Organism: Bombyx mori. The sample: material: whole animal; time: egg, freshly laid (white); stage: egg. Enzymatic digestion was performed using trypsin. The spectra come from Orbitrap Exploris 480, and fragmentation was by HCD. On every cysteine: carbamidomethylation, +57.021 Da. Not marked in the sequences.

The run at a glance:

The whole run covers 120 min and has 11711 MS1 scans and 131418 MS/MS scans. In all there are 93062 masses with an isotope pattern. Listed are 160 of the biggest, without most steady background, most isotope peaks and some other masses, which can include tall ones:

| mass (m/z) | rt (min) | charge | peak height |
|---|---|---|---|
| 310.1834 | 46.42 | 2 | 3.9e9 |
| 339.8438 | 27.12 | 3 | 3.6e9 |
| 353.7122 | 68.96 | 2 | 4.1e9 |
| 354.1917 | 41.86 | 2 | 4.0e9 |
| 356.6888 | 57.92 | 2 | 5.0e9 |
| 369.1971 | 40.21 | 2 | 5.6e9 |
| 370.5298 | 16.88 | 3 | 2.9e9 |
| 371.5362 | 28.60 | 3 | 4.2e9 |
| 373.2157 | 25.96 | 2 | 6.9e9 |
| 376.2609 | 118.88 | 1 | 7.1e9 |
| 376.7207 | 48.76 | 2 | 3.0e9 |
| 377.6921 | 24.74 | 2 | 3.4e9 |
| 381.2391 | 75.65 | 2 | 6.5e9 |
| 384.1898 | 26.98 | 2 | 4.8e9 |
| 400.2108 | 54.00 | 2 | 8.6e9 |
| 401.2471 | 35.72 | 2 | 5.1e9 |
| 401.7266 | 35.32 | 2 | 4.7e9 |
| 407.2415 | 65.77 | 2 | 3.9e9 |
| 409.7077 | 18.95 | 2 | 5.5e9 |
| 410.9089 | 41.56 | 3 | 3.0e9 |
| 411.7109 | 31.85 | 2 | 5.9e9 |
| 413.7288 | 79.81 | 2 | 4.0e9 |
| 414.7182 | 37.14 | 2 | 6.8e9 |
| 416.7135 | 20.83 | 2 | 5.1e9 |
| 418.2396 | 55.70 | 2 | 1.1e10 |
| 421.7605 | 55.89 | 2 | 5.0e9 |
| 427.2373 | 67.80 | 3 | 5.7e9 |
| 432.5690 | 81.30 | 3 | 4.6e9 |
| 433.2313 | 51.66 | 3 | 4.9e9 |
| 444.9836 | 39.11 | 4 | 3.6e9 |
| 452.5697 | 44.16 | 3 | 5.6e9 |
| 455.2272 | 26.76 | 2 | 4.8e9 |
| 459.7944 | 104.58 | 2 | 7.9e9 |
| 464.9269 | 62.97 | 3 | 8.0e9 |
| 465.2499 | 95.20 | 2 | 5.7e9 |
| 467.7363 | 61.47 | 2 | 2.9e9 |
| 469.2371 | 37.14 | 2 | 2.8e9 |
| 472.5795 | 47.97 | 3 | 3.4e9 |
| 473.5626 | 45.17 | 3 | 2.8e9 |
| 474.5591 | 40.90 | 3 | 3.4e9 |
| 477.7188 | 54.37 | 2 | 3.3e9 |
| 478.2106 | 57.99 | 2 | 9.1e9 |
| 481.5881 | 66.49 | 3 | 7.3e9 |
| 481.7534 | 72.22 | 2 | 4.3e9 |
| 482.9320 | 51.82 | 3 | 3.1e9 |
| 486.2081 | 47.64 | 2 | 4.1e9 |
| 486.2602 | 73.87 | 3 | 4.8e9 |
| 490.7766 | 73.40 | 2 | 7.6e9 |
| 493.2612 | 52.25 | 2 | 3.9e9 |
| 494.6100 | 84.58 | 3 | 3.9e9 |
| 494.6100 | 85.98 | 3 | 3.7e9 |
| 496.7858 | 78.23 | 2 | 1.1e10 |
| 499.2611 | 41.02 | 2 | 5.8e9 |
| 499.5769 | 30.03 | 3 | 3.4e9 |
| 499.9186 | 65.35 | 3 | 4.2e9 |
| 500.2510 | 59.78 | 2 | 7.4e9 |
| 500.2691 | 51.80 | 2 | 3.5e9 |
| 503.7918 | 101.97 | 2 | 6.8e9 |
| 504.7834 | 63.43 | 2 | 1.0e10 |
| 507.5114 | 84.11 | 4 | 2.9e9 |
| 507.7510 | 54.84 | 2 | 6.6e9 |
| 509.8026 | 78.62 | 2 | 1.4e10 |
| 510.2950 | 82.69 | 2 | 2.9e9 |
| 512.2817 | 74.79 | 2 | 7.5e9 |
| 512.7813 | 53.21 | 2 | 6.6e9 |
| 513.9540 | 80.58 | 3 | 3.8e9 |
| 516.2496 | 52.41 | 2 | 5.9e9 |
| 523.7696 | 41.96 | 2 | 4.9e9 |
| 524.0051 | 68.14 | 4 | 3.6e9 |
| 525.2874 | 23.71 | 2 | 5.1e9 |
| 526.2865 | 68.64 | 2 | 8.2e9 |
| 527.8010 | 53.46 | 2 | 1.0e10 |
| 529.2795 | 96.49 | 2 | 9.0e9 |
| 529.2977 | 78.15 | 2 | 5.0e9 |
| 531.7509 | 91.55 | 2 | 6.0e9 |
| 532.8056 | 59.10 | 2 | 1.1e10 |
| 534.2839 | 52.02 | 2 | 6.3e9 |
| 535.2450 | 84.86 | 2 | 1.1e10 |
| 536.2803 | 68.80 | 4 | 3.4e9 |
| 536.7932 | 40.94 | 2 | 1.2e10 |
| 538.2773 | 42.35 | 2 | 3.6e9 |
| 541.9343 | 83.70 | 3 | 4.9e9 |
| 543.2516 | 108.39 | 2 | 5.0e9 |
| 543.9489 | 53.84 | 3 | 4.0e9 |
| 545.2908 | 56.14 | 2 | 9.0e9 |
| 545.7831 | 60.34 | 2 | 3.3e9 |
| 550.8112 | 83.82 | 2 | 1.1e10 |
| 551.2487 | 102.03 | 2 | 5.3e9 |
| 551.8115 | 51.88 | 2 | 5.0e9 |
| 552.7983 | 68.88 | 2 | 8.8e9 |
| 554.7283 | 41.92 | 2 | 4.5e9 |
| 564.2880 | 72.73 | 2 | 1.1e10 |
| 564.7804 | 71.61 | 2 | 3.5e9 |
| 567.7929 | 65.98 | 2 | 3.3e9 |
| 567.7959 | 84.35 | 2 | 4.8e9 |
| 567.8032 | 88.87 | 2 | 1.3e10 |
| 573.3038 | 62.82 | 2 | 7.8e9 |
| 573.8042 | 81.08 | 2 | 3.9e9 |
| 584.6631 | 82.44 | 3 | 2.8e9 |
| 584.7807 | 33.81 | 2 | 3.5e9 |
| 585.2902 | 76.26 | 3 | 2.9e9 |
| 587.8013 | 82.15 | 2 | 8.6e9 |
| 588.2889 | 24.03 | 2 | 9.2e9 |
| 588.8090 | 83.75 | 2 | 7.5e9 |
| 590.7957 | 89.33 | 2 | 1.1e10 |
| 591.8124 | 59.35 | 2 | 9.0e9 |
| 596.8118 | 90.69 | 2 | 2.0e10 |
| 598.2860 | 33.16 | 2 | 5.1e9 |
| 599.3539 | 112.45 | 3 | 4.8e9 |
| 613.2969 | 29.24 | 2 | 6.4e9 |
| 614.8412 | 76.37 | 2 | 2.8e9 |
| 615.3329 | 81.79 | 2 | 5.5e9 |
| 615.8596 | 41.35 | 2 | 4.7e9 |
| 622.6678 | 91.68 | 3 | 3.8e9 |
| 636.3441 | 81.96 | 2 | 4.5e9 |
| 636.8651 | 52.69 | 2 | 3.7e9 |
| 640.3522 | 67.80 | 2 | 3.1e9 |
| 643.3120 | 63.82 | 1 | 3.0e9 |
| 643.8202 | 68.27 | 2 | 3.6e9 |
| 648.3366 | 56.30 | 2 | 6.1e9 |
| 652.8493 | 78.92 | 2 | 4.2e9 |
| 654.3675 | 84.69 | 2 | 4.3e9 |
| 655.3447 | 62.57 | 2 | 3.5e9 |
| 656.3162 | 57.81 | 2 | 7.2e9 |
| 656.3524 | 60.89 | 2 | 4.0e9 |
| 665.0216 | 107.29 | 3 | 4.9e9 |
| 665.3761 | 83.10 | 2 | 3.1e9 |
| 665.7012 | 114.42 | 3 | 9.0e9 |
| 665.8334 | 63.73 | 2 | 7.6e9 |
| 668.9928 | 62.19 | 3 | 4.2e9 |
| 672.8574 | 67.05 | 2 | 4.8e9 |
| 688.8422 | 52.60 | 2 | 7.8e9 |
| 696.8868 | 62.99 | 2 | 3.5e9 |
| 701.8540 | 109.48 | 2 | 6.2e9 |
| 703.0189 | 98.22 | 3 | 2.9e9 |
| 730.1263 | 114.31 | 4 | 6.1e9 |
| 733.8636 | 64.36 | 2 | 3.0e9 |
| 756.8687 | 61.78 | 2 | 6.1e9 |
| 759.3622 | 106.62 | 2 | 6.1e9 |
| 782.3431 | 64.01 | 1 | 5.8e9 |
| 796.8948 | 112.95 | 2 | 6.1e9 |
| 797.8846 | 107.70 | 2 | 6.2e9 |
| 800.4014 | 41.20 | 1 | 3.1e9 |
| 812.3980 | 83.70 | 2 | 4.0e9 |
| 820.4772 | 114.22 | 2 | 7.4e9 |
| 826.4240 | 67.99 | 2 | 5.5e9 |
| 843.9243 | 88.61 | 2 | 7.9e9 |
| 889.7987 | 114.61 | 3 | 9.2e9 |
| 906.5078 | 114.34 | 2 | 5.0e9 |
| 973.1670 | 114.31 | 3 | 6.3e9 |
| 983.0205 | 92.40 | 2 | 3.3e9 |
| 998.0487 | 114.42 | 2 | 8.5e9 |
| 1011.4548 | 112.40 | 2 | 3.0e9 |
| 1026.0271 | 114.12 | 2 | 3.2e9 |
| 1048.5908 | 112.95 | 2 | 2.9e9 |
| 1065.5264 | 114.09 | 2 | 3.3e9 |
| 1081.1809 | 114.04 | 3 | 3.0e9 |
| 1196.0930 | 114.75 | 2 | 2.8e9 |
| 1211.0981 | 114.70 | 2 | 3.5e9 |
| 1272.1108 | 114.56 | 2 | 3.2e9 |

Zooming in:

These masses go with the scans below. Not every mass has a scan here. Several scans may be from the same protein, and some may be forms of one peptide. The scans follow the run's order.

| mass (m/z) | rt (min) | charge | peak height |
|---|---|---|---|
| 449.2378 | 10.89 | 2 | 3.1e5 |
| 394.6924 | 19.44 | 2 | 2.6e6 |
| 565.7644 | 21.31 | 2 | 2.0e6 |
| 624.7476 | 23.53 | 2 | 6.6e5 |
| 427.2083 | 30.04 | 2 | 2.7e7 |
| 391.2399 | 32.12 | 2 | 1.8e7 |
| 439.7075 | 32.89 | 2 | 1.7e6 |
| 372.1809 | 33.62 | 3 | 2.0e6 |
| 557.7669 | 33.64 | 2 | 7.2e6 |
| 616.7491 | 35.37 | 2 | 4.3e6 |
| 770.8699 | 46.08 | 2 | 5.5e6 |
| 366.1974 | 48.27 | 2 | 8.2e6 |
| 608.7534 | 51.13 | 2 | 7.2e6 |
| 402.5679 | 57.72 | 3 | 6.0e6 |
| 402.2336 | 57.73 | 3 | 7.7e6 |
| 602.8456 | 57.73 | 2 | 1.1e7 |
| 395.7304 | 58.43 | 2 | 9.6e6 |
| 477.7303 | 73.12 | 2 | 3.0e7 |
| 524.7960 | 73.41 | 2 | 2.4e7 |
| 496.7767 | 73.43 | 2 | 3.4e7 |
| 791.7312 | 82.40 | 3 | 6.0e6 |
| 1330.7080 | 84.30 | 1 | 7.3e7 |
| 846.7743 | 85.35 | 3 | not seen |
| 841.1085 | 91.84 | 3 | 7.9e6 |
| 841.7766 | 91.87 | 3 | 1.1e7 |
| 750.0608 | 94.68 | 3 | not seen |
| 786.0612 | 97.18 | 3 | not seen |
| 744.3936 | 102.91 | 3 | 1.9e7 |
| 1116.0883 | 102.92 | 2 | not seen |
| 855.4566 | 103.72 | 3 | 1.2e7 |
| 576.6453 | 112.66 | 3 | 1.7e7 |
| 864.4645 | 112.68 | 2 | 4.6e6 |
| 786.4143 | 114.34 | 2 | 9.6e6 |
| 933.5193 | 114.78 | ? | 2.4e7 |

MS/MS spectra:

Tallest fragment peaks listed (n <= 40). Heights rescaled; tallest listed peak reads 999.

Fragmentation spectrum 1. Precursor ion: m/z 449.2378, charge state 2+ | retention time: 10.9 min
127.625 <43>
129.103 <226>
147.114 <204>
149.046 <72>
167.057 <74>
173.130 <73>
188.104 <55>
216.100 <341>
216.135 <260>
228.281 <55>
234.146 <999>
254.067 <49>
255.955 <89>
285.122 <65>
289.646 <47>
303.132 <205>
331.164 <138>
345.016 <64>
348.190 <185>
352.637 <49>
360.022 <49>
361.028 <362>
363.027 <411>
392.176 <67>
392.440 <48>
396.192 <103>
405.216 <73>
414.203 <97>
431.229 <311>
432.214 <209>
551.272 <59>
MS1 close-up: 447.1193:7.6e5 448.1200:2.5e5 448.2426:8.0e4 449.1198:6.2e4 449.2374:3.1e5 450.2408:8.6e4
Assigned peaks: -
Potential peptides: no confident match

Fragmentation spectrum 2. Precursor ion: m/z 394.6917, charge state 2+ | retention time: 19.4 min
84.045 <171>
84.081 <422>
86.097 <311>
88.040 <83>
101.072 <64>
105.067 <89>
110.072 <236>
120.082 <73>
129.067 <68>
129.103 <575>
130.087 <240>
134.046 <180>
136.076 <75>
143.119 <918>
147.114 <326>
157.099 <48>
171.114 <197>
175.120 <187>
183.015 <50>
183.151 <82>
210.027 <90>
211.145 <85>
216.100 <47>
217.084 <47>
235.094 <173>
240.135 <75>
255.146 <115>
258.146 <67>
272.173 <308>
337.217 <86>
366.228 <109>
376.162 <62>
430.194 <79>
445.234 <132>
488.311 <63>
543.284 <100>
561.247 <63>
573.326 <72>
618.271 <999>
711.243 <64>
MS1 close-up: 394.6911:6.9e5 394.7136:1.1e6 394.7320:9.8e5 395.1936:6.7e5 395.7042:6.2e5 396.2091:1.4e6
Assigned peaks: 175.120 is y1; 272.173 is y2; 561.247 is y4; 618.271 is y5; 171.114 is b2; 255.146 is y2-NH3; 143.119 is a2; 84.045 is imm(E-H2O)
Potential peptides: {"AVGCEPR": 0.95}
Protein: long-chain-fatty-acid--CoA ligase (A0A8R2HLR6)

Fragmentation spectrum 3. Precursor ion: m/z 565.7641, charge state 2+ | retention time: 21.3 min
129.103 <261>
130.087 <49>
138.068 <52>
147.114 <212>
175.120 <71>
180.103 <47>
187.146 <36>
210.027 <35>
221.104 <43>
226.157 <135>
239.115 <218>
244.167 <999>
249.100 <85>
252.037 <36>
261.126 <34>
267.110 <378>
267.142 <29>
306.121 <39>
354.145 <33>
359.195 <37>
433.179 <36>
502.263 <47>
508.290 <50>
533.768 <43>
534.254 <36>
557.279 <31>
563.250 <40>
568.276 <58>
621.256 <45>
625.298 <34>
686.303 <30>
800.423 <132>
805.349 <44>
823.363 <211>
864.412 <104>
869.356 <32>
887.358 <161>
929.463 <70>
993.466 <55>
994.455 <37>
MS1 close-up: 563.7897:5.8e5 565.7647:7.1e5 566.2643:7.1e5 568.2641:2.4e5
Assigned peaks: 147.114 is y1; 244.167 is y2; 359.195 is y3; 563.250 is y5; 864.412 is y8; 993.466 is y9; 267.110 is b2; 354.145 is b3; 568.276 is b5; 625.298 is b6; 887.358 is b8; 129.103 is y1-H2O; 130.087 is y1-NH3; 226.157 is y2-H2O; 800.423 is y8-CH4SO; 929.463 is y9-CH4SO; 249.100 is b2-H2O; 823.363 is b8-CH4SO; 869.356 is b8-H2O; 239.115 is a2; 533.768 is p-CH4SO^2; 433.179 is int. LGM[+15.9949]D
Potential peptides: {"HESTLGM[+15.9949]DPK": 0.99}
Protein: 60S ribosomal protein L29 (RpL29, Q5UAQ9)

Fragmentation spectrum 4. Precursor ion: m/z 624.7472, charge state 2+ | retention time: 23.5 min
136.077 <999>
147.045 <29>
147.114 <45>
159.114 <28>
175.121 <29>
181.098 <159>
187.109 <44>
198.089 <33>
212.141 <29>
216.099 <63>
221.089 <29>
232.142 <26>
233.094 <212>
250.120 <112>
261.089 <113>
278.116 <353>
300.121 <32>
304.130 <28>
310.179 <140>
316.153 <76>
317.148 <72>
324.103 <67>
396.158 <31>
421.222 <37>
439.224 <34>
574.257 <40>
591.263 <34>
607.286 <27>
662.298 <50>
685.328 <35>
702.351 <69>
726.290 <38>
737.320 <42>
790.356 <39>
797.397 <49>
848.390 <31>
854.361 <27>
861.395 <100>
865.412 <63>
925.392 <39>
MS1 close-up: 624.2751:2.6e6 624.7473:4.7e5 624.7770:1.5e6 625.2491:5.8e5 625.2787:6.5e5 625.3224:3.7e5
Assigned peaks: 175.121 is y1; 232.142 is y2; 726.290 is y6; 854.361 is y7; 925.392 is y8; 324.103 is b2; 591.263 is y5-CH4SO; 662.298 is y6-CH4SO; 790.356 is y7-CH4SO; 861.395 is y8-CH4SO; 136.077 is imm(Y)
Potential peptides: {"YCAQAM[+15.9949]M[+15.9949]EGR": 0.99}
Protein: Uncharacterized protein (A0A8R1WJT3)

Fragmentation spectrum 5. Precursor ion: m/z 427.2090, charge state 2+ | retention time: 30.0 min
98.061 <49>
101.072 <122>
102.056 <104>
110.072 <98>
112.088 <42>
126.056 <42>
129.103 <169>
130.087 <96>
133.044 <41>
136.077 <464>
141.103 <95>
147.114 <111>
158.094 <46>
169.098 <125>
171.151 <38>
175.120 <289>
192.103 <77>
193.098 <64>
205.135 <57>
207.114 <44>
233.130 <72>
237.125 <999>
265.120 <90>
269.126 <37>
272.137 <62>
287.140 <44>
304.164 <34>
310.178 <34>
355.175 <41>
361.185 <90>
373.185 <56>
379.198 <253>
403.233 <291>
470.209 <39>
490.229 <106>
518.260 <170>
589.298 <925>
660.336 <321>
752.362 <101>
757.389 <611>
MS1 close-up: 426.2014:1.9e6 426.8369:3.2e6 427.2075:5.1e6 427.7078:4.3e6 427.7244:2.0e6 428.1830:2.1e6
Assigned peaks: 175.120 is y1; 304.164 is y2; 403.233 is y3; 518.260 is y4; 589.298 is y5; 752.362 is y6; 265.120 is b2; 158.094 is y1-NH3; 287.140 is y2-NH3; 237.125 is a2; 102.056 is imm(E); 112.088 is imm(R-NH3); 136.077 is imm(Y)
Potential peptides: {"TYADVER": 0.99}
Protein: long-chain-fatty-acid--CoA ligase (A0A8R2HLR6)

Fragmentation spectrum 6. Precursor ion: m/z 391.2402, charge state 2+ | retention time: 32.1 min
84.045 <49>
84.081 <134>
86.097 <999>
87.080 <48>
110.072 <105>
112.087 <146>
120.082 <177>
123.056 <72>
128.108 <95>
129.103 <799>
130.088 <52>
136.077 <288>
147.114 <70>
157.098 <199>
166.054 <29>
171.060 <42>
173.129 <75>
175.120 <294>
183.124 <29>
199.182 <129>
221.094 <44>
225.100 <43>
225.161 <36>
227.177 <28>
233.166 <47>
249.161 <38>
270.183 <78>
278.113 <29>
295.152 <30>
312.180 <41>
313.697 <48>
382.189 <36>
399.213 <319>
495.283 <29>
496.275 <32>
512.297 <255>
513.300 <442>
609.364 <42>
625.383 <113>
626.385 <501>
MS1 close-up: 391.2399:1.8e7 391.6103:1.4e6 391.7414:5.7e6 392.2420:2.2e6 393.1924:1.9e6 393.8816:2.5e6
Assigned peaks: 175.120 is y1; 312.180 is y2; 399.213 is y3; 512.297 is y4; 625.383 is y5; 157.098 is b2; 270.183 is b3; 295.152 is y2-NH3; 382.189 is y3-NH3; 129.103 is a2; 199.182 is int. LL-CO; 225.100 is int. SH; 227.177 is int. LL; 86.097 is imm(L/I); 110.072 is imm(H); 112.087 is imm(R-NH3)
Potential peptides: {"GVLLSHR": 0.95}
Protein: long-chain-fatty-acid--CoA ligase (A0A8R2HLR6)

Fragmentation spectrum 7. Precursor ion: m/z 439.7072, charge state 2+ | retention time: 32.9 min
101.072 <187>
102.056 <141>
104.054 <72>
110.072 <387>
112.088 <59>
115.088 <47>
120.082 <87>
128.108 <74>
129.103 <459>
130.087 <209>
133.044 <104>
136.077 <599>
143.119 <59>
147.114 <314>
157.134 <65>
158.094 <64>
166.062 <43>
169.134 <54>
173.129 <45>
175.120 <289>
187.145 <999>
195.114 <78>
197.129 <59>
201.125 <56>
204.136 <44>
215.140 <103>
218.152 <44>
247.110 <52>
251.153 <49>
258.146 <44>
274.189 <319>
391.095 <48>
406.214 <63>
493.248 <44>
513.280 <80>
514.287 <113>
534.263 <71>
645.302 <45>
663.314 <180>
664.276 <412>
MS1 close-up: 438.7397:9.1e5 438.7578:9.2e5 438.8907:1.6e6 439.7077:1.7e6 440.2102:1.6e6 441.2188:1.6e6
Assigned peaks: 175.120 is y1; 274.189 is y2; 664.276 is y5; 215.140 is b2; 158.094 is y1-NH3; 197.129 is b2-H2O; 187.145 is a2; 391.095 is int. CDD; 112.088 is imm(R-NH3); 133.044 is imm(C(cam))
Potential peptides: {"TICDDVR": 0.90}
Protein: Molybdopterin synthase catalytic subunit (Mocs2, A0A8R2CA03)

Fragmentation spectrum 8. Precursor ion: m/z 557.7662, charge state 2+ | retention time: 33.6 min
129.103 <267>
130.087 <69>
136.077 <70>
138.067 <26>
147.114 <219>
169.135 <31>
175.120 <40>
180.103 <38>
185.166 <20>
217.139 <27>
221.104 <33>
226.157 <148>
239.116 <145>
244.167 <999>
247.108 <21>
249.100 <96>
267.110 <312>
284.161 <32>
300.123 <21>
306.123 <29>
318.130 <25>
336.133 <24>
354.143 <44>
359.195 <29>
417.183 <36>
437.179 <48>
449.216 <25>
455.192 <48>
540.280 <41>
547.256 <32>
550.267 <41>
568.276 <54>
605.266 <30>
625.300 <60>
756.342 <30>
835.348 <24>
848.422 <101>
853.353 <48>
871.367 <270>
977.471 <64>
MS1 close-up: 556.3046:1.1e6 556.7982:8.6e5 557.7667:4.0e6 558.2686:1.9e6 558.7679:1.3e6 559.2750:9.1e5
Compared with scan 3, the neutral mass is about 16.00 Da lighter. Shared peaks include scan 3's b2, b3, b5, b6, y1, y2 and y3. Moved by the same mass: scan 3's b8 to 871.367, y5 to 547.256, y8 to 848.422, y9 to 977.471.
Assigned peaks: 147.114 is y1; 244.167 is y2; 359.195 is y3; 547.256 is y5; 848.422 is y8; 977.471 is y9; 267.110 is b2; 354.143 is b3; 455.192 is b4; 568.276 is b5; 625.300 is b6; 756.342 is b7; 871.367 is b8; 129.103 is y1-H2O; 130.087 is y1-NH3; 226.157 is y2-H2O; 249.100 is b2-H2O; 336.133 is b3-H2O; 437.179 is b4-H2O; 550.267 is b5-H2O; 853.353 is b8-H2O; 239.116 is a2; 540.280 is a5; 300.123 is int. EST-H2O; 318.130 is int. EST; 417.183 is int. LGMD
Potential peptides: {"HESTLGMDPK": 0.99}
Protein: 60S ribosomal protein L29 (RpL29, Q5UAQ9)

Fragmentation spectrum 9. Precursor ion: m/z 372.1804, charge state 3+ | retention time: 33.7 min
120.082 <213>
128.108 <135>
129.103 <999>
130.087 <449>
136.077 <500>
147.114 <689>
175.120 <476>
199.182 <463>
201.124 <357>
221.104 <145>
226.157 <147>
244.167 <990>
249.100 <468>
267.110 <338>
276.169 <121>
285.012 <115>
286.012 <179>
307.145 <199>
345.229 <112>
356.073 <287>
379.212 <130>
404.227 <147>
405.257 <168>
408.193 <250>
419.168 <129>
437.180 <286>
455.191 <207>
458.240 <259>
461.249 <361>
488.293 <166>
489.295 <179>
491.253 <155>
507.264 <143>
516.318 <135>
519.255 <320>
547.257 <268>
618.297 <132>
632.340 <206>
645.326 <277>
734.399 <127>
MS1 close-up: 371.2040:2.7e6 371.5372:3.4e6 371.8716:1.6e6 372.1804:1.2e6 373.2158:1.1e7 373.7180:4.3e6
Same neutral mass as scan 8, in a different charge state and at about the same time. The peaks in common include that scan's b2, b4, y1, y2 and y5.
Assigned peaks: 147.114 is y1; 244.167 is y2; 547.257 is y5; 267.110 is b2; 455.191 is b4; 129.103 is y1-H2O; 130.087 is y1-NH3; 226.157 is y2-H2O; 249.100 is b2-H2O; 437.180 is b4-H2O
Potential peptides: {"HESTLGMDPK": 0.99}
Protein: 60S ribosomal protein L29 (RpL29, Q5UAQ9)

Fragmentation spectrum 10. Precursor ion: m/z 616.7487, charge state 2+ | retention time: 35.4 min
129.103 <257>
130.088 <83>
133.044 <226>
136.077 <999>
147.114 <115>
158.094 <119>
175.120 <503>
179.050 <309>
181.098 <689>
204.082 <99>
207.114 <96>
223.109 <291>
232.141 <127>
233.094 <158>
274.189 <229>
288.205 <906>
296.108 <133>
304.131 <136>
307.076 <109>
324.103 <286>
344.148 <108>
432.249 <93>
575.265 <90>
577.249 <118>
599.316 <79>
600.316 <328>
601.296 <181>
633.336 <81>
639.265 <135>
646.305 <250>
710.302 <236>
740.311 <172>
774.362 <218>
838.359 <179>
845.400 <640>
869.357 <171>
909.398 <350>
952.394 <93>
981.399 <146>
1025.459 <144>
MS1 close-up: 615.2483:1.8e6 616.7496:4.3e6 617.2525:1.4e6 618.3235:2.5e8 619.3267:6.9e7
Against scan 4, the neutral mass is about 16.00 Da lighter. Recurring here: scan 4's b2, y1 and y2. Moved by the same mass: scan 4's y6 to 710.302, y7 to 838.359, y8 to 909.398.
Assigned peaks: 175.120 is y1; 232.141 is y2; 639.265 is y5; 710.302 is y6; 838.359 is y7; 909.398 is y8; 324.103 is b2; 158.094 is y1-NH3; 575.265 is y5-CH4SO; 646.305 is y6-CH4SO; 774.362 is y7-CH4SO; 845.400 is y8-CH4SO; 296.108 is a2; 133.044 is imm(C(cam)); 136.077 is imm(Y)
Potential peptides: {"YCAQAM[+15.9949]MEGR": 0.50, "YCAQAMM[+15.9949]EGR": 0.45}
Protein: Uncharacterized protein (A0A8R1WJT3)

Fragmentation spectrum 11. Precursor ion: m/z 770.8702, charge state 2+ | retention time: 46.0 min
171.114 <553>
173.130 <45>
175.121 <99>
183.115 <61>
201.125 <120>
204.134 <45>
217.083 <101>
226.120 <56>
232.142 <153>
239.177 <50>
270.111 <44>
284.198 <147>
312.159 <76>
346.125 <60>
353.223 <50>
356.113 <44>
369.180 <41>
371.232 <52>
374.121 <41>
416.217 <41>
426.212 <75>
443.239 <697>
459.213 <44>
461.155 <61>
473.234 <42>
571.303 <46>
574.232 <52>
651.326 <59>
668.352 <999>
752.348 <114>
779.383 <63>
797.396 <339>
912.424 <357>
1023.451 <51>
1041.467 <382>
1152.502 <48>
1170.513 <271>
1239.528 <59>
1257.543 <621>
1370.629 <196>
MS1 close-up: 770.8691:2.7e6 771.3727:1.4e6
Assigned peaks: 175.121 is y1; 232.142 is y2; 443.239 is y4; 571.303 is y5; 668.352 is y6; 797.396 is y7; 912.424 is y8; 1041.467 is y9; 1170.513 is y10; 1257.543 is y11; 1370.629 is y12; 171.114 is b2; 284.198 is b3; 371.232 is b4; 426.212 is y4-NH3; 651.326 is y6-NH3; 779.383 is y7-H2O; 1023.451 is y9-H2O; 1152.502 is y10-H2O; 1239.528 is y11-H2O; 353.223 is b4-H2O; 173.130 is int. LS-CO; 183.115 is int. LS-H2O; 201.125 is int. LS; 217.083 is int. SE; 226.120 is int. PQ; 346.125 is int. SEE; 356.113 is int. EED-H2O; 374.121 is int. EED; 459.213 is int. LSEE; 461.155 is int. SEED
Potential peptides: {"AVLSEEDEPQPNGR": 0.99}
Protein: long-chain-fatty-acid--CoA ligase (A0A8R2HLR6)

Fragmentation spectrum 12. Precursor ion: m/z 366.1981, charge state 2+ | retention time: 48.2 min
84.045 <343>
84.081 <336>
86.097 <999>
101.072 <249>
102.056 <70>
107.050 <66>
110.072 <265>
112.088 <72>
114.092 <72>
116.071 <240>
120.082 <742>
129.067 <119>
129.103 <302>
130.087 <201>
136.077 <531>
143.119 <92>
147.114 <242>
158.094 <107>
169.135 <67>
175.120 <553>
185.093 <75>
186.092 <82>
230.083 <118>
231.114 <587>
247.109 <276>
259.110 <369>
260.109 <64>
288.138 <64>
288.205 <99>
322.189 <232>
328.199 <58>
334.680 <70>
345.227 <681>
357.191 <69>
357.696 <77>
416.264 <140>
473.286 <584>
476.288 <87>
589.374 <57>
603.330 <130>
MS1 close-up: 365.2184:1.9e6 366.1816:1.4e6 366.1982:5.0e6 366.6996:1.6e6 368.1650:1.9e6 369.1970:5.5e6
Assigned peaks: 175.120 is y1; 288.205 is y2; 345.227 is y3; 416.264 is y4; 473.286 is y5; 259.110 is b2; 158.094 is y1-NH3; 328.199 is y3-NH3; 603.330 is y6-NH3; 84.045 is a1; 231.114 is a2; 288.138 is a3; 357.191 is p-H2O^2; 101.072 is int. GA-CO; 129.067 is int. GA; 86.097 is imm(L/I); 102.056 is imm(E); 112.088 is imm(R-NH3); 120.082 is imm(F)
Potential peptides: {"[-18.0106]-EFGAGLR": 0.75}
Protein: long-chain-fatty-acid--CoA ligase (A0A8R2HLR6), if the peptide is right

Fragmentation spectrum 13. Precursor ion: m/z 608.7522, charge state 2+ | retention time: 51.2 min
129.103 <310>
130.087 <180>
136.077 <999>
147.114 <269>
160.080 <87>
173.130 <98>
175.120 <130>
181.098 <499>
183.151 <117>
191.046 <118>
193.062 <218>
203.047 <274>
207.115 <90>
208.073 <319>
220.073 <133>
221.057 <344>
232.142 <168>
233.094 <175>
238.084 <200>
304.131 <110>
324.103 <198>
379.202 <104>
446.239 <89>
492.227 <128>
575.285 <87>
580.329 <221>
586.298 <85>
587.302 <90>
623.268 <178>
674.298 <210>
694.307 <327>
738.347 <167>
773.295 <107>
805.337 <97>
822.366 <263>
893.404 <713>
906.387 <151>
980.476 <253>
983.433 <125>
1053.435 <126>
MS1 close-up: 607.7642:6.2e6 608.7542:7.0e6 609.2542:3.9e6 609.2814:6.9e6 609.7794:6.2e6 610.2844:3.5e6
Against scan 4, the neutral mass is about 31.99 Da lighter. Recurring here: scan 4's b2, y1 and y2. Shifted by that mass: scan 4's y6 to 694.307, y7 to 822.366, y8 to 893.404.
Assigned peaks: 175.120 is y1; 232.142 is y2; 492.227 is y4; 623.268 is y5; 694.307 is y6; 822.366 is y7; 893.404 is y8; 1053.435 is y9; 324.103 is b2; 805.337 is y7-NH3; 136.077 is imm(Y)
Potential peptides: {"YCAQAMMEGR": 0.99}
Protein: Uncharacterized protein (A0A8R1WJT3)

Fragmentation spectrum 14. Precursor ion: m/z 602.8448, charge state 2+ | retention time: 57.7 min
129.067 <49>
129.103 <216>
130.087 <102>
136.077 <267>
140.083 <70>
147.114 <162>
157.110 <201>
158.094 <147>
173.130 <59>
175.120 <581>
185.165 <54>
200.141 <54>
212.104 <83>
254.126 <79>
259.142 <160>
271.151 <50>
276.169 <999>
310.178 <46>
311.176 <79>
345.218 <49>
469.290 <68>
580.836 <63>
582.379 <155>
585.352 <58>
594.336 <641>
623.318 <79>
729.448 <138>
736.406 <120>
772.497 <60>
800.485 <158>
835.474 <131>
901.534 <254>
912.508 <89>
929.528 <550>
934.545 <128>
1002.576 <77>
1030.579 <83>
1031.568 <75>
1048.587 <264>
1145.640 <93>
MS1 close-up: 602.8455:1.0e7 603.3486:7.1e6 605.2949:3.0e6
Assigned peaks: 175.120 is y1; 276.169 is y2; 623.318 is y5; 736.406 is y6; 835.474 is y7; 934.545 is y8; 1048.587 is y9; 271.151 is b2; 469.290 is b4; 582.379 is b5; 729.448 is b6; 800.485 is b7; 929.528 is b8; 1030.579 is b9; 157.110 is y1-H2O; 158.094 is y1-NH3; 259.142 is y2-NH3; 1031.568 is y9-NH3; 254.126 is b2-NH3; 912.508 is b8-NH3; 901.534 is a8; 1002.576 is a9; 594.336 is p-NH3^2
Potential peptides: {"RNVVIFAETR": 0.99}
Protein: long-chain-fatty-acid--CoA ligase (A0A8R2HLR6)

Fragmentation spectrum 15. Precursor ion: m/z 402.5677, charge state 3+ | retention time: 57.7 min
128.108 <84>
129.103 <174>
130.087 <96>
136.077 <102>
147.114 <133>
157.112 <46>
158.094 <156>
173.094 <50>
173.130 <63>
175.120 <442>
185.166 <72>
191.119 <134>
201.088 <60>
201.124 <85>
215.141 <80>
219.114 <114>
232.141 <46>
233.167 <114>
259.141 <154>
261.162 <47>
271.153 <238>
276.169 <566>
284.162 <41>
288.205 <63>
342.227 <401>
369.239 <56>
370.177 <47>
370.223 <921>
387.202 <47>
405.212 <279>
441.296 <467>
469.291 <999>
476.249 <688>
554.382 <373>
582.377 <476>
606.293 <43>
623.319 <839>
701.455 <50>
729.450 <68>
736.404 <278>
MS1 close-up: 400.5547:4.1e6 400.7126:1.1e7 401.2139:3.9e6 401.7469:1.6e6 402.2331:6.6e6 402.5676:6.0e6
Assigned peaks: 175.120 is y1; 276.169 is y2; 405.212 is y3; 476.249 is y4; 623.319 is y5; 736.404 is y6; 271.153 is b2; 370.223 is b3; 469.291 is b4; 582.377 is b5; 729.450 is b6; 158.094 is y1-NH3; 259.141 is y2-NH3; 387.202 is y3-H2O; 606.293 is y5-NH3; 342.227 is a3; 441.296 is a4; 554.382 is a5; 701.455 is a6; 173.094 is int. AE-CO; 191.119 is int. FA-CO; 201.088 is int. AE; 219.114 is int. FA; 233.167 is int. IF-CO; 261.162 is int. IF
Potential peptides: {"RNVVIFAETR with an M+1 precursor": 0.99}
Protein: long-chain-fatty-acid--CoA ligase (A0A8R2HLR6)

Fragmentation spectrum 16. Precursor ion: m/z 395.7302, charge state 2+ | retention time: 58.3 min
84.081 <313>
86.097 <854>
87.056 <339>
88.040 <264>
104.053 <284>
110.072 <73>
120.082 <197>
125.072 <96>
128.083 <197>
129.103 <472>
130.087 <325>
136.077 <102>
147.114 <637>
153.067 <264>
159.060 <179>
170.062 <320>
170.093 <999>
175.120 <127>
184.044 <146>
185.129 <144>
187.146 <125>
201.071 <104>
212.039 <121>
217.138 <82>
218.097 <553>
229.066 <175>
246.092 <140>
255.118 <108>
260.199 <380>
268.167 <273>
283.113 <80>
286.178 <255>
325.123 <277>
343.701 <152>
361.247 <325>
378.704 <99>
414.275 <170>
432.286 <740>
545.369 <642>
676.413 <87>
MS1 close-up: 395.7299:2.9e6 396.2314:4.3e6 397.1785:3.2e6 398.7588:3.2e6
Assigned peaks: 147.114 is y1; 260.199 is y2; 361.247 is y3; 432.286 is y4; 545.369 is y5; 676.413 is y6; 246.092 is b2; 129.103 is y1-H2O; 130.087 is y1-NH3; 414.275 is y4-H2O; 229.066 is b2-NH3; 87.056 is a1; 218.097 is a2; 185.129 is int. LA; 268.167 is int. LAT-H2O; 286.178 is int. LAT; 84.081 is imm(K-NH3); 86.097 is imm(L/I); 104.053 is imm(M)
Potential peptides: {"NMLATLK": 0.99}
Protein: long-chain-fatty-acid--CoA ligase (A0A8R2HLR6)

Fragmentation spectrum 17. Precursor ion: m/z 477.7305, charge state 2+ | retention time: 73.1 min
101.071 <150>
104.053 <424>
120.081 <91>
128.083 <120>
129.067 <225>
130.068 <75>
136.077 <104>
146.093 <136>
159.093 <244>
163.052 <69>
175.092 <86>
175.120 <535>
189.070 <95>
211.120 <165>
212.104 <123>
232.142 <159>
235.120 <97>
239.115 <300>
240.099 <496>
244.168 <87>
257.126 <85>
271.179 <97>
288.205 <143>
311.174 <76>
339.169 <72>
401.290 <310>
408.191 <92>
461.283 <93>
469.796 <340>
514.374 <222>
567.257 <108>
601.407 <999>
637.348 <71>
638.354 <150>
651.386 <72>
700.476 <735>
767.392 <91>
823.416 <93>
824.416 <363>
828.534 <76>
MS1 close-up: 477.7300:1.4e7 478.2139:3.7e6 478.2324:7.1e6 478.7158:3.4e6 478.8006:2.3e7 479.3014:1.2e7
Assigned peaks: 175.120 is y1; 637.348 is y4; 823.416 is y6; 189.070 is b2; 104.053 is imm(M); 136.077 is imm(Y); 159.093 is imm(W)
Potential peptides: {"MGEYIWR": 0.95}
Protein: long-chain-fatty-acid--CoA ligase (A0A8R2HLR6)

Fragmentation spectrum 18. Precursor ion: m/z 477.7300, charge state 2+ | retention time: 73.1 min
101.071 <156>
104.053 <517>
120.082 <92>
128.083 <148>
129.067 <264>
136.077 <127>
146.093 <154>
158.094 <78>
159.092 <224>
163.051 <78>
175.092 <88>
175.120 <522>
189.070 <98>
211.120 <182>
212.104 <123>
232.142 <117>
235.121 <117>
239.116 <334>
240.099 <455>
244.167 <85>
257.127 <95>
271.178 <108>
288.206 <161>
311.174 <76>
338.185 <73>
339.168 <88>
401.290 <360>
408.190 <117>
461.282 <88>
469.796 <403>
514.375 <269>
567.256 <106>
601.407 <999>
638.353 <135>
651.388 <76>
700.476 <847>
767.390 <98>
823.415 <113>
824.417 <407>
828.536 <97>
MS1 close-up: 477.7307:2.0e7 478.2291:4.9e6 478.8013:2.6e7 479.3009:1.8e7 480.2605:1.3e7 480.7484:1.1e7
Same precursor as scan 17 and at about the same time. Recurring here: scan 17's b2, y1 and y6.
Assigned peaks: 175.120 is y1; 823.415 is y6; 189.070 is b2; 158.094 is y1-NH3; 104.053 is imm(M); 136.077 is imm(Y); 159.092 is imm(W)
Potential peptides: {"MGEYIWR": 0.95}
Protein: long-chain-fatty-acid--CoA ligase (A0A8R2HLR6)

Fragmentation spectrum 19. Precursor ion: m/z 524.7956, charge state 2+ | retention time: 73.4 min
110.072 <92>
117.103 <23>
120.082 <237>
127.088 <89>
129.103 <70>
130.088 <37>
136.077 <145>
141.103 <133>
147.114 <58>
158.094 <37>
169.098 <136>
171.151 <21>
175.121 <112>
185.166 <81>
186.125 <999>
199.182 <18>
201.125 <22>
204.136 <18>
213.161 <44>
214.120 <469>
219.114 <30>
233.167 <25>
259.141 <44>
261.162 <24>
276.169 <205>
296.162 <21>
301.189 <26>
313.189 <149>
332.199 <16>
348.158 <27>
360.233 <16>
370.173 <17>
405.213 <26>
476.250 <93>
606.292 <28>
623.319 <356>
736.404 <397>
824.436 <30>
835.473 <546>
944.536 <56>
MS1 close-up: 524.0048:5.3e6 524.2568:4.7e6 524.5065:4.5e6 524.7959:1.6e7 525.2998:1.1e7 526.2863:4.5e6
Compared with scan 14, the neutral mass is about 156.10 Da lighter. Shared peaks include scan 14's y1, y2, y5, y6 and y7. Moved by the same mass: scan 14's b4 to 313.189 (b3 here).
Assigned peaks: 175.121 is y1; 276.169 is y2; 405.213 is y3; 476.250 is y4; 623.319 is y5; 736.404 is y6; 835.473 is y7; 214.120 is b2; 313.189 is b3; 158.094 is y1-NH3; 259.141 is y2-NH3; 606.292 is y5-NH3; 296.162 is b3-NH3; 186.125 is a2; 185.166 is int. VI-CO; 213.161 is int. VI; 219.114 is int. FA; 233.167 is int. IF-CO; 261.162 is int. IF; 332.199 is int. IFA; 348.158 is int. FAE; 360.233 is int. VIF; 120.082 is imm(F)
Potential peptides: {"NVVIFAETR": 0.99}
Protein: long-chain-fatty-acid--CoA ligase (A0A8R2HLR6)

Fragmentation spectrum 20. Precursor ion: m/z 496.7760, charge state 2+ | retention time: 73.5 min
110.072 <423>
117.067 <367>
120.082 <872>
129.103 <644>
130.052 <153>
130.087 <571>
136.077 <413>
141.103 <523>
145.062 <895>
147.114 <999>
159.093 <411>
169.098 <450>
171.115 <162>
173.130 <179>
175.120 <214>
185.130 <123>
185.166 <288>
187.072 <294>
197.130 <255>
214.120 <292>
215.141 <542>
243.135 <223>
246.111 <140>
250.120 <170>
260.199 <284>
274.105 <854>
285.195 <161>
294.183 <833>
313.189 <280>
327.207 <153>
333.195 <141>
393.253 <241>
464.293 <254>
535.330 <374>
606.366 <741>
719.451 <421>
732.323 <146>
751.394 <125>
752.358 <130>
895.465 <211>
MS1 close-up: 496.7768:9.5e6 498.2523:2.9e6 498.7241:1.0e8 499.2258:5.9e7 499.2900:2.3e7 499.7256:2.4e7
Assigned peaks: 147.114 is y1; 294.183 is y2; 393.253 is y3; 464.293 is y4; 535.330 is y5; 606.366 is y6; 719.451 is y7; 145.062 is b2; 274.105 is b3; 129.103 is y1-H2O; 130.087 is y1-NH3; 117.067 is a2; 246.111 is a3; 171.115 is int. AV; 185.130 is int. LA; 187.072 is int. GE; 214.120 is int. AAA; 215.141 is int. EL-CO; 243.135 is int. EL; 313.189 is int. AAAV; 327.207 is int. LAAA; 120.082 is imm(F)
Potential peptides: {"SGELAAAVFK": 0.99}
Protein: long-chain-fatty-acid--CoA ligase (A0A8R2HLR6)

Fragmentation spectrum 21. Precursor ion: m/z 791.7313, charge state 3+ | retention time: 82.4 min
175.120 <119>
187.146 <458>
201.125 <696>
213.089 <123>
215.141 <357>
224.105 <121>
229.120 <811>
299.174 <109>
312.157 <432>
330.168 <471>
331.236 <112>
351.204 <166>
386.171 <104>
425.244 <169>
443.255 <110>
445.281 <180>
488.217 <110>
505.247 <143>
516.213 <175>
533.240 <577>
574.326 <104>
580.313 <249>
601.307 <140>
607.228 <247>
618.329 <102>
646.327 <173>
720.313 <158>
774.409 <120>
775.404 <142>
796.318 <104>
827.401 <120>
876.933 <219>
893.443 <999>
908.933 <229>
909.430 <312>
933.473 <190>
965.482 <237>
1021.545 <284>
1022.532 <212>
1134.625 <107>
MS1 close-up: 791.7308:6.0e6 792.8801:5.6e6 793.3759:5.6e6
Assigned peaks: 351.204 is y3; 580.313 is y5; 893.443 is y8; 1021.545 is y9; 1134.625 is y10; 827.401 is y14^2; 908.933 is y15^2; 965.482 is y16^2; 229.120 is b2; 330.168 is b3; 443.255 is b4; 876.933 is y15-CH4SO^2; 933.473 is y16-CH4SO^2; 312.157 is b3-H2O; 425.244 is b4-H2O; 201.125 is a2; 187.146 is int. TI-CO; 215.141 is int. TI; 909.430 is y15^2 13C
Potential peptides: {"VETIIYM[+15.9949]EDQLKPTDTQGFK with an M+1 precursor": 0.99}
Protein: long-chain-fatty-acid--CoA ligase (A0A8R2HLR6)

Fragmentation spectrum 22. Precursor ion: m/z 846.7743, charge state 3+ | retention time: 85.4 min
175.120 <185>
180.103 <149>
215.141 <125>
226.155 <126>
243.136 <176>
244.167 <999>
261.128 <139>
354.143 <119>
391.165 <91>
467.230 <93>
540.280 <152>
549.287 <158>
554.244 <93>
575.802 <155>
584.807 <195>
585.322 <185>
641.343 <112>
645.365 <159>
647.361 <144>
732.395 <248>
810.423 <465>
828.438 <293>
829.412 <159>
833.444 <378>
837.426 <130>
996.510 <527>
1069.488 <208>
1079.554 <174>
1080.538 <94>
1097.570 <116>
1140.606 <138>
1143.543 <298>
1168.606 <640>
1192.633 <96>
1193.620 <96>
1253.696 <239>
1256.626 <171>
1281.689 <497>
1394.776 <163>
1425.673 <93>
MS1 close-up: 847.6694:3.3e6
Assigned peaks: 244.167 is y2; 645.365 is y7; 732.395 is y8; 833.444 is y9; 1143.543 is y11; 1256.626 is y12; 243.136 is b2; 996.510 is b10; 1097.570 is b11; 549.287 is b11^2; 1168.606 is b12; 584.807 is b12^2; 1281.689 is b13; 641.343 is b13^2; 1394.776 is b14; 226.155 is y2-H2O; 1192.633 is y12-CH4SO; 1079.554 is b11-H2O; 1080.538 is b11-NH3; 540.280 is b11-H2O^2; 575.802 is b12-H2O^2; 215.141 is a2; 1140.606 is a12; 1253.696 is a13; 261.128 is int. IM[+15.9949]
Potential peptides: {"IESVRPGAADTAIIM[+15.9949]YTSGSTGVPK with an M+1 precursor": 0.90}
Protein: long-chain-fatty-acid--CoA ligase (A0A8R2HLR6)

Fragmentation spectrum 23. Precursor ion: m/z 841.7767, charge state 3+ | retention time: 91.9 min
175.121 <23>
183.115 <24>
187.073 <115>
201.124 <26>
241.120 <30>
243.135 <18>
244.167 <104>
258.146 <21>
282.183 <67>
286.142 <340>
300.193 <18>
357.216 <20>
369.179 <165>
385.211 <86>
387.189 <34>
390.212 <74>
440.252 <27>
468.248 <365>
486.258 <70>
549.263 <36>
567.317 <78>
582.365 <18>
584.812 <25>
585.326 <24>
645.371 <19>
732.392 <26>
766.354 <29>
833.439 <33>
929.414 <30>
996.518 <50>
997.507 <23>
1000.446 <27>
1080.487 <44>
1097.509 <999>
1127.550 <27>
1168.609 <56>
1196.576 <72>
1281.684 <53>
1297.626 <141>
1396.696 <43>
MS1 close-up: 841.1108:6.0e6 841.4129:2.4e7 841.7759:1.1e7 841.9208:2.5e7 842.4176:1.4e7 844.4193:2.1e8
Assigned peaks: 244.167 is y2; 645.371 is y7; 732.392 is y8; 833.439 is y9; 1127.550 is y11; 243.135 is b2; 996.518 is b10; 1168.609 is b12; 584.812 is b12^2; 1281.684 is b13
Potential peptides: {"IESVRPGAADTAIIMYTSGSTGVPK with an M+2 precursor": 0.90}
Protein: long-chain-fatty-acid--CoA ligase (A0A8R2HLR6)

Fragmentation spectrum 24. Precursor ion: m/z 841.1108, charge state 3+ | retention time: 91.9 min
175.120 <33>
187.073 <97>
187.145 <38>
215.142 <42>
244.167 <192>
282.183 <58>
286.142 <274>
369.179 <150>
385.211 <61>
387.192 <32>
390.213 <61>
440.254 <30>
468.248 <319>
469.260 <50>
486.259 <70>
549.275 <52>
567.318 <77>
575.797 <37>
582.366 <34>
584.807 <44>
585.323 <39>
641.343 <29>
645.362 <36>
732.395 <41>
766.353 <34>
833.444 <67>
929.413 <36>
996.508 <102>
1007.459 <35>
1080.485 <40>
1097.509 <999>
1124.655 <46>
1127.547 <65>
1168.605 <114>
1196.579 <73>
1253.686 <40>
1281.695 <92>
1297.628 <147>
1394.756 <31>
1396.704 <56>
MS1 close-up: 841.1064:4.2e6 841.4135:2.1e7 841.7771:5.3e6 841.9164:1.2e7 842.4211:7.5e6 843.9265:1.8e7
Assigned peaks: 244.167 is y2; 645.362 is y7; 732.395 is y8; 833.444 is y9; 1127.547 is y11; 996.508 is b10; 1168.605 is b12; 584.807 is b12^2; 1281.695 is b13; 641.343 is b13^2; 575.797 is b12-H2O^2; 215.142 is a2; 1253.686 is a13
Potential peptides: {"IESVRPGAADTAIIMYTSGSTGVPK": 0.90}
Protein: long-chain-fatty-acid--CoA ligase (A0A8R2HLR6)

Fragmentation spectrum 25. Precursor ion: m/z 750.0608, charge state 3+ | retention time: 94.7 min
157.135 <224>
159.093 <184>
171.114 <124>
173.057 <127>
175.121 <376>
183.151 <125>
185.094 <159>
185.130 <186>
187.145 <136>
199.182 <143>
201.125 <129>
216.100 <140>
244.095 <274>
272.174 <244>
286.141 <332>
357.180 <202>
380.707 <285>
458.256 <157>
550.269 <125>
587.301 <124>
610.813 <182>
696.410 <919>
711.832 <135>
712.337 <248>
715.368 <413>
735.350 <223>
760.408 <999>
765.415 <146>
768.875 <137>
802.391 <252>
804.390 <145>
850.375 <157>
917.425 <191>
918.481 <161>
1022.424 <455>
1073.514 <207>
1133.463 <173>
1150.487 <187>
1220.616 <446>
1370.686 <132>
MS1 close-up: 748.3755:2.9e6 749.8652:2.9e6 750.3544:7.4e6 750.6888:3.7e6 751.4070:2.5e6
Assigned peaks: 175.121 is y1; 550.269 is y4; 760.408 is y6; 380.707 is y6^2; 173.057 is b2; 244.095 is b3; 1073.514 is b10; 696.410 is y6-CH4SO; 1370.686 is b13-H2O; 216.100 is a3
Potential peptides: {"GDATTLRPTCITTVPLIM[+15.9949]DR with an M+1 precursor": 0.90}
Protein: long-chain-fatty-acid--CoA ligase (A0A8R2HLR6)

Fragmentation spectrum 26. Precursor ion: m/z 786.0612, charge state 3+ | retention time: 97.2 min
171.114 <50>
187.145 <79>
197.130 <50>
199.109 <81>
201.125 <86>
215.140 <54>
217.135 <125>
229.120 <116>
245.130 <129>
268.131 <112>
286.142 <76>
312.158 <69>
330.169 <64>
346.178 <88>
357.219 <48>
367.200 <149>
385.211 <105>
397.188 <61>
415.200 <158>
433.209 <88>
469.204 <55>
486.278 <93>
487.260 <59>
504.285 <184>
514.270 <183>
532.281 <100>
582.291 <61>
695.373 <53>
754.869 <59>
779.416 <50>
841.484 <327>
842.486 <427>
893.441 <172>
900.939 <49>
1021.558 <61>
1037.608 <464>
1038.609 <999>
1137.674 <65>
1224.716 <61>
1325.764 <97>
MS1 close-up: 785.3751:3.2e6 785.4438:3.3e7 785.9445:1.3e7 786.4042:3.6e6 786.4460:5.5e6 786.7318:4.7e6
Assigned peaks: 893.441 is y8; 900.939 is y15^2; 229.120 is b2; 330.169 is b3; 312.158 is b3-H2O; 201.125 is a2
Potential peptides: {"VETIIYMEDQLKPTDTQGFK": 0.60}
Protein: long-chain-fatty-acid--CoA ligase (A0A8R2HLR6), if the peptide is right

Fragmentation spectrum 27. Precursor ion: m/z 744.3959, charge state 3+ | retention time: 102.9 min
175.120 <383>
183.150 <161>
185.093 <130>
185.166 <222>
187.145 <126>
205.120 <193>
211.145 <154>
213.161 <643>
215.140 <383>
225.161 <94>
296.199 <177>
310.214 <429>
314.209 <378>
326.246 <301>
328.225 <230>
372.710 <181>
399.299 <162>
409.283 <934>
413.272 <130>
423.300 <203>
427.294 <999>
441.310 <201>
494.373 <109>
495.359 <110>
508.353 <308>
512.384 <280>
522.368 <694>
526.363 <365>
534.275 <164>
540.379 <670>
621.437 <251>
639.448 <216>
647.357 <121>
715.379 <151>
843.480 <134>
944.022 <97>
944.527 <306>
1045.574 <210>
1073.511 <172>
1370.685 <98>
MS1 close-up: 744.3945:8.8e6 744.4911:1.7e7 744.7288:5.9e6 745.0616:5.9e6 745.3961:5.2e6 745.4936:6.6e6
Assigned peaks: 175.120 is y1; 534.275 is y4; 647.357 is y5; 372.710 is y6^2; 843.480 is y7; 944.527 is y8; 1045.574 is y9; 944.022 is y16^2; 715.379 is b7; 1073.511 is b10; 1370.685 is b13-H2O
Potential peptides: {"GDATTLRPTCITTVPLIMDR": 0.99}
Protein: long-chain-fatty-acid--CoA ligase (A0A8R2HLR6)

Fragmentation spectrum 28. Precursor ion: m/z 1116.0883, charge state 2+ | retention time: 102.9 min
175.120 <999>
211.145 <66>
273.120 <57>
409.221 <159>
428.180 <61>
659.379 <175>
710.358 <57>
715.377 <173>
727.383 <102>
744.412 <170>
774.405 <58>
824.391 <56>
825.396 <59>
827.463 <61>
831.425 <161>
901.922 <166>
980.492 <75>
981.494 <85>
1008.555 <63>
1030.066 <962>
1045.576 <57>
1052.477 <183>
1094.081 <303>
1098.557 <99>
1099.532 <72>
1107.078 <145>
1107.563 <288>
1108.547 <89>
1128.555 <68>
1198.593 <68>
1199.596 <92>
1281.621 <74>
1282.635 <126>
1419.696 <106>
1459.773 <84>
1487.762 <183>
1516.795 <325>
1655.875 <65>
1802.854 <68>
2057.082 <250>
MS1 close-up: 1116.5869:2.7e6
The same neutral mass as scan 27, at another charge and at about the same time. Recurring here: scan 27's b7, y1 and y9.
Assigned peaks: 175.120 is y1; 744.412 is y6; 1045.576 is y9; 1516.795 is y13; 1030.066 is y18^2; 715.377 is b7; 1487.762 is b14; 273.120 is y2-NH3; 727.383 is y6-NH3; 1655.875 is y14-NH3; 428.180 is b5-H2O; 1459.773 is a14; 1107.078 is p-H2O^2; 1107.563 is p-NH3^2; 211.145 is int. PL
Potential peptides: {"GDATTLRPTCITTVPLIMDR": 0.90}
Protein: long-chain-fatty-acid--CoA ligase (A0A8R2HLR6)

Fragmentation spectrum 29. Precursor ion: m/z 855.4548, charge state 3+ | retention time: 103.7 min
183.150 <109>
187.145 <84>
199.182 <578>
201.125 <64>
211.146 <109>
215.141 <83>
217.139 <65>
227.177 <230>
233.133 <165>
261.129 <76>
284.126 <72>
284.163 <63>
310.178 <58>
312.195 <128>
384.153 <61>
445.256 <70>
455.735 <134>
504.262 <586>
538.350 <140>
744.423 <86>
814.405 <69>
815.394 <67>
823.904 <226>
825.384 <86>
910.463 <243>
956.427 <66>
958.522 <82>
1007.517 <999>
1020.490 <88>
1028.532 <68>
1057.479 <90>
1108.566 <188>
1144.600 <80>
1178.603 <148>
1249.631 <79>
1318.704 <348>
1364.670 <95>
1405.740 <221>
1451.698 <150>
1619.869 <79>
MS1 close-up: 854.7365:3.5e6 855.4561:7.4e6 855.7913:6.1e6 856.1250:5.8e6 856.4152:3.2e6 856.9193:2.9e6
Assigned peaks: 538.350 is y4; 910.463 is y7; 455.735 is y7^2; 1007.517 is y8; 504.262 is y8^2; 1108.566 is y9; 1318.704 is y11; 1405.740 is y12; 1619.869 is y14; 227.177 is b2; 958.522 is y17-H2O^2; 814.405 is b8-H2O; 1028.532 is b10-H2O; 199.182 is a2; 183.150 is int. PL-CO; 187.145 is int. IT-CO; 201.125 is int. IS; 211.146 is int. PL; 215.141 is int. IT; 312.195 is int. PLT
Potential peptides: {"IISSTENSITISPLTPPCDLHLR": 0.90}
Protein: long-chain-fatty-acid--CoA ligase (A0A8R2HLR6)

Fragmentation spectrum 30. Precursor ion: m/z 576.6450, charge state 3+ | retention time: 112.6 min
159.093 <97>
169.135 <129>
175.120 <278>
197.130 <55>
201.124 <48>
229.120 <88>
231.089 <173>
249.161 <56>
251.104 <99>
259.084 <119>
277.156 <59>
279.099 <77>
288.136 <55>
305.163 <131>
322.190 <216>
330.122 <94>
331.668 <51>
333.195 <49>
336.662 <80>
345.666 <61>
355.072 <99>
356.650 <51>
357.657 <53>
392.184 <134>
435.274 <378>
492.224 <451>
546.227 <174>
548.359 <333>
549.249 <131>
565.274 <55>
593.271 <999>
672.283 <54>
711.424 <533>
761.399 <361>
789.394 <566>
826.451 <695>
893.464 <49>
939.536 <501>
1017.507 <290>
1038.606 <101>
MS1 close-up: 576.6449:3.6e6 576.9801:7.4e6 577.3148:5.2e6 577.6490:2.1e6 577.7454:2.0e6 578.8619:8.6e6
Assigned peaks: 175.120 is y1; 322.190 is y2; 435.274 is y3; 548.359 is y4; 711.424 is y5; 826.451 is y6; 939.536 is y7; 1038.606 is y8; 492.224 is b4; 593.271 is b5; 345.666 is b6^2; 789.394 is b7; 1017.507 is b9; 305.163 is y2-NH3; 288.136 is b5-H2O^2; 336.662 is b6-H2O^2; 565.274 is a5; 761.399 is a7; 169.135 is int. PV-CO; 197.130 is int. PV; 201.124 is int. LD-CO; 229.120 is int. LD; 249.161 is int. YL-CO; 251.104 is int. YD-CO; 277.156 is int. YL; 279.099 is int. YD; 392.184 is int. LDY
Potential peptides: {"RGYDTPVLDYLIFR": 0.99}
Protein: long-chain-fatty-acid--CoA ligase (A0A8R2HLR6)

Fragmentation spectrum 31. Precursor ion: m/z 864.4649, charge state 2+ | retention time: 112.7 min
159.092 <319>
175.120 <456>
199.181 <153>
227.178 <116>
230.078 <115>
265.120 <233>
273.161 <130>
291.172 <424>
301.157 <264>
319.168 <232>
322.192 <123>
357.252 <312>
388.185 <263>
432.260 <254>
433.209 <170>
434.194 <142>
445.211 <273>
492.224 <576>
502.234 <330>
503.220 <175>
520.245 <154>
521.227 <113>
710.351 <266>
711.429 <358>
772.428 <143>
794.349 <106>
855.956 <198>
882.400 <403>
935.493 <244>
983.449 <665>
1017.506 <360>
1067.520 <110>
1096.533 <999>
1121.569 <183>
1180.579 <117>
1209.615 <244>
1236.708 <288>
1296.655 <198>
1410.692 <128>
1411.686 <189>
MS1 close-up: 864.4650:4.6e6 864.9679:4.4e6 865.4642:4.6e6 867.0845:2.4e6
Same neutral mass as scan 30, at another charge and at about the same time. Shared peaks include scan 30's b4, b9, y1, y2 and y5.
Assigned peaks: 175.120 is y1; 322.192 is y2; 711.429 is y5; 1236.708 is y10; 492.224 is b4; 1017.506 is b9; 1180.579 is b10; 855.956 is p-NH3^2
Potential peptides: {"RGYDTPVLDYLIFR": 0.90}
Protein: long-chain-fatty-acid--CoA ligase (A0A8R2HLR6)

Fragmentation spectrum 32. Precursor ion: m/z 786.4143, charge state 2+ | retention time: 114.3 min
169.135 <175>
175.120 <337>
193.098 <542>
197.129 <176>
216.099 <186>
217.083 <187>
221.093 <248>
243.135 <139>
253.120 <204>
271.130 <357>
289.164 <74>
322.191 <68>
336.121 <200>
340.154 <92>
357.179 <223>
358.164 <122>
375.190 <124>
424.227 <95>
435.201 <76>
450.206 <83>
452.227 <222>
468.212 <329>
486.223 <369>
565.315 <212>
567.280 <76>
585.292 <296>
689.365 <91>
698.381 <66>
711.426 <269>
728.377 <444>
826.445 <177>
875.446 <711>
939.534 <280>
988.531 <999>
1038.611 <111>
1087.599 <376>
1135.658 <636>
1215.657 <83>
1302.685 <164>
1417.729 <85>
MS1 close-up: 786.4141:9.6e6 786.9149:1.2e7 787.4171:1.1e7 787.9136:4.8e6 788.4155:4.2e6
Against scan 30, the neutral mass is about 156.10 Da lighter. The peaks in common include that scan's y1, y2, y5, y6, y7 and y8. Moved by the same mass: scan 30's b4 to 336.121 (b3 here).
Assigned peaks: 175.120 is y1; 322.191 is y2; 711.426 is y5; 826.445 is y6; 939.534 is y7; 1038.611 is y8; 1135.658 is y9; 221.093 is b2; 336.121 is b3; 193.098 is a2
Potential peptides: {"GYDTPVLDYLIFR": 0.99}
Protein: long-chain-fatty-acid--CoA ligase (A0A8R2HLR6)

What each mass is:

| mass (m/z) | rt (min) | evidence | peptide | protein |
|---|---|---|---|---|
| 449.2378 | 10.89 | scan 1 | unassigned | - |
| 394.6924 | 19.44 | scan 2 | AVGCEPR | long-chain-fatty-acid--CoA ligase (A0A8R2HLR6) |
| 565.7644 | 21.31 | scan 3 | HESTLGM[+15.9949]DPK | RpL29 |
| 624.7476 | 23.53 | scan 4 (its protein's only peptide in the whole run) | YCAQAM[+15.9949]M[+15.9949]EGR | Uncharacterized protein (A0A8R1WJT3) (rests on one peptide) |
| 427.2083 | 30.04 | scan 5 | TYADVER | long-chain-fatty-acid--CoA ligase (A0A8R2HLR6) |
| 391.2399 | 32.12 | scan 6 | GVLLSHR | long-chain-fatty-acid--CoA ligase (A0A8R2HLR6) |
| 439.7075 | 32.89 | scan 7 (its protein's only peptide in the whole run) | TICDDVR | Mocs2 (rests on one peptide) |
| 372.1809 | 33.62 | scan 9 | HESTLGMDPK | RpL29 |
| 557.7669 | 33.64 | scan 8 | HESTLGMDPK | RpL29 |
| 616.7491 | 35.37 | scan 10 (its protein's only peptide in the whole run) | YCAQAM[+15.9949]MEGR (site uncertain) | Uncharacterized protein (A0A8R1WJT3) (rests on one peptide) |
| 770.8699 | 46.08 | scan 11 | AVLSEEDEPQPNGR | long-chain-fatty-acid--CoA ligase (A0A8R2HLR6) |
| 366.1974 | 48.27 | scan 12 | [-18.0106]-EFGAGLR (uncertain) | long-chain-fatty-acid--CoA ligase (A0A8R2HLR6), if the peptide is right |
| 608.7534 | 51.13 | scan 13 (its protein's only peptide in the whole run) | YCAQAMMEGR | Uncharacterized protein (A0A8R1WJT3) (rests on one peptide) |
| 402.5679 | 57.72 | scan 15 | RNVVIFAETR with an M+1 precursor | long-chain-fatty-acid--CoA ligase (A0A8R2HLR6) |
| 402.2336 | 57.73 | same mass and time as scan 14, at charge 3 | RNVVIFAETR | long-chain-fatty-acid--CoA ligase (A0A8R2HLR6) |
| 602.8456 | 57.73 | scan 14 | RNVVIFAETR | long-chain-fatty-acid--CoA ligase (A0A8R2HLR6) |
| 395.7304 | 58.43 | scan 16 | NMLATLK | long-chain-fatty-acid--CoA ligase (A0A8R2HLR6) |
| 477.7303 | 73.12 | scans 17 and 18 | MGEYIWR | long-chain-fatty-acid--CoA ligase (A0A8R2HLR6) |
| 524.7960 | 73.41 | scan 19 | NVVIFAETR | long-chain-fatty-acid--CoA ligase (A0A8R2HLR6) |
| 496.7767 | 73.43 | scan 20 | SGELAAAVFK | long-chain-fatty-acid--CoA ligase (A0A8R2HLR6) |
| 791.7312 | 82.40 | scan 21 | VETIIYM[+15.9949]EDQLKPTDTQGFK with an M+1 precursor | long-chain-fatty-acid--CoA ligase (A0A8R2HLR6) |
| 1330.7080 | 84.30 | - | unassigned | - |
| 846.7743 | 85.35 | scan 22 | IESVRPGAADTAIIM[+15.9949]YTSGSTGVPK with an M+1 precursor | long-chain-fatty-acid--CoA ligase (A0A8R2HLR6) |
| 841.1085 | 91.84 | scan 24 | IESVRPGAADTAIIMYTSGSTGVPK | long-chain-fatty-acid--CoA ligase (A0A8R2HLR6) |
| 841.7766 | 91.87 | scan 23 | IESVRPGAADTAIIMYTSGSTGVPK with an M+2 precursor | long-chain-fatty-acid--CoA ligase (A0A8R2HLR6) |
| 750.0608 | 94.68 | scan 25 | GDATTLRPTCITTVPLIM[+15.9949]DR with an M+1 precursor | long-chain-fatty-acid--CoA ligase (A0A8R2HLR6) |
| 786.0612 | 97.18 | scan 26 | VETIIYMEDQLKPTDTQGFK (uncertain) | long-chain-fatty-acid--CoA ligase (A0A8R2HLR6), if the peptide is right |
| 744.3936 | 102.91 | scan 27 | GDATTLRPTCITTVPLIMDR | long-chain-fatty-acid--CoA ligase (A0A8R2HLR6) |
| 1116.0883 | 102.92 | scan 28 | GDATTLRPTCITTVPLIMDR | long-chain-fatty-acid--CoA ligase (A0A8R2HLR6) |
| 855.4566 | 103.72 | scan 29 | IISSTENSITISPLTPPCDLHLR | long-chain-fatty-acid--CoA ligase (A0A8R2HLR6) |
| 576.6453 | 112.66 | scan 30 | RGYDTPVLDYLIFR | long-chain-fatty-acid--CoA ligase (A0A8R2HLR6) |
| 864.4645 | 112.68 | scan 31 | RGYDTPVLDYLIFR | long-chain-fatty-acid--CoA ligase (A0A8R2HLR6) |
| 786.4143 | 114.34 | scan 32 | GYDTPVLDYLIFR | long-chain-fatty-acid--CoA ligase (A0A8R2HLR6) |
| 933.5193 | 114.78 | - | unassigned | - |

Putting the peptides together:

- Scans 2, 5, 6, 11, 14, 15, 16, 17, 18, 19, 20, 21, 22, 23, 24, 25, 27, 28, 29, 30, 31 and 32: 15 peptides of long-chain-fatty-acid--CoA ligase (A0A8R2HLR6). These scans cover residues 63-85, 115-128, 135-148, 159-175, 236-255, 275-313, 373-392, 404-413 and 425-438 of its 723 residues. Scans 12 and 26 may belong here too.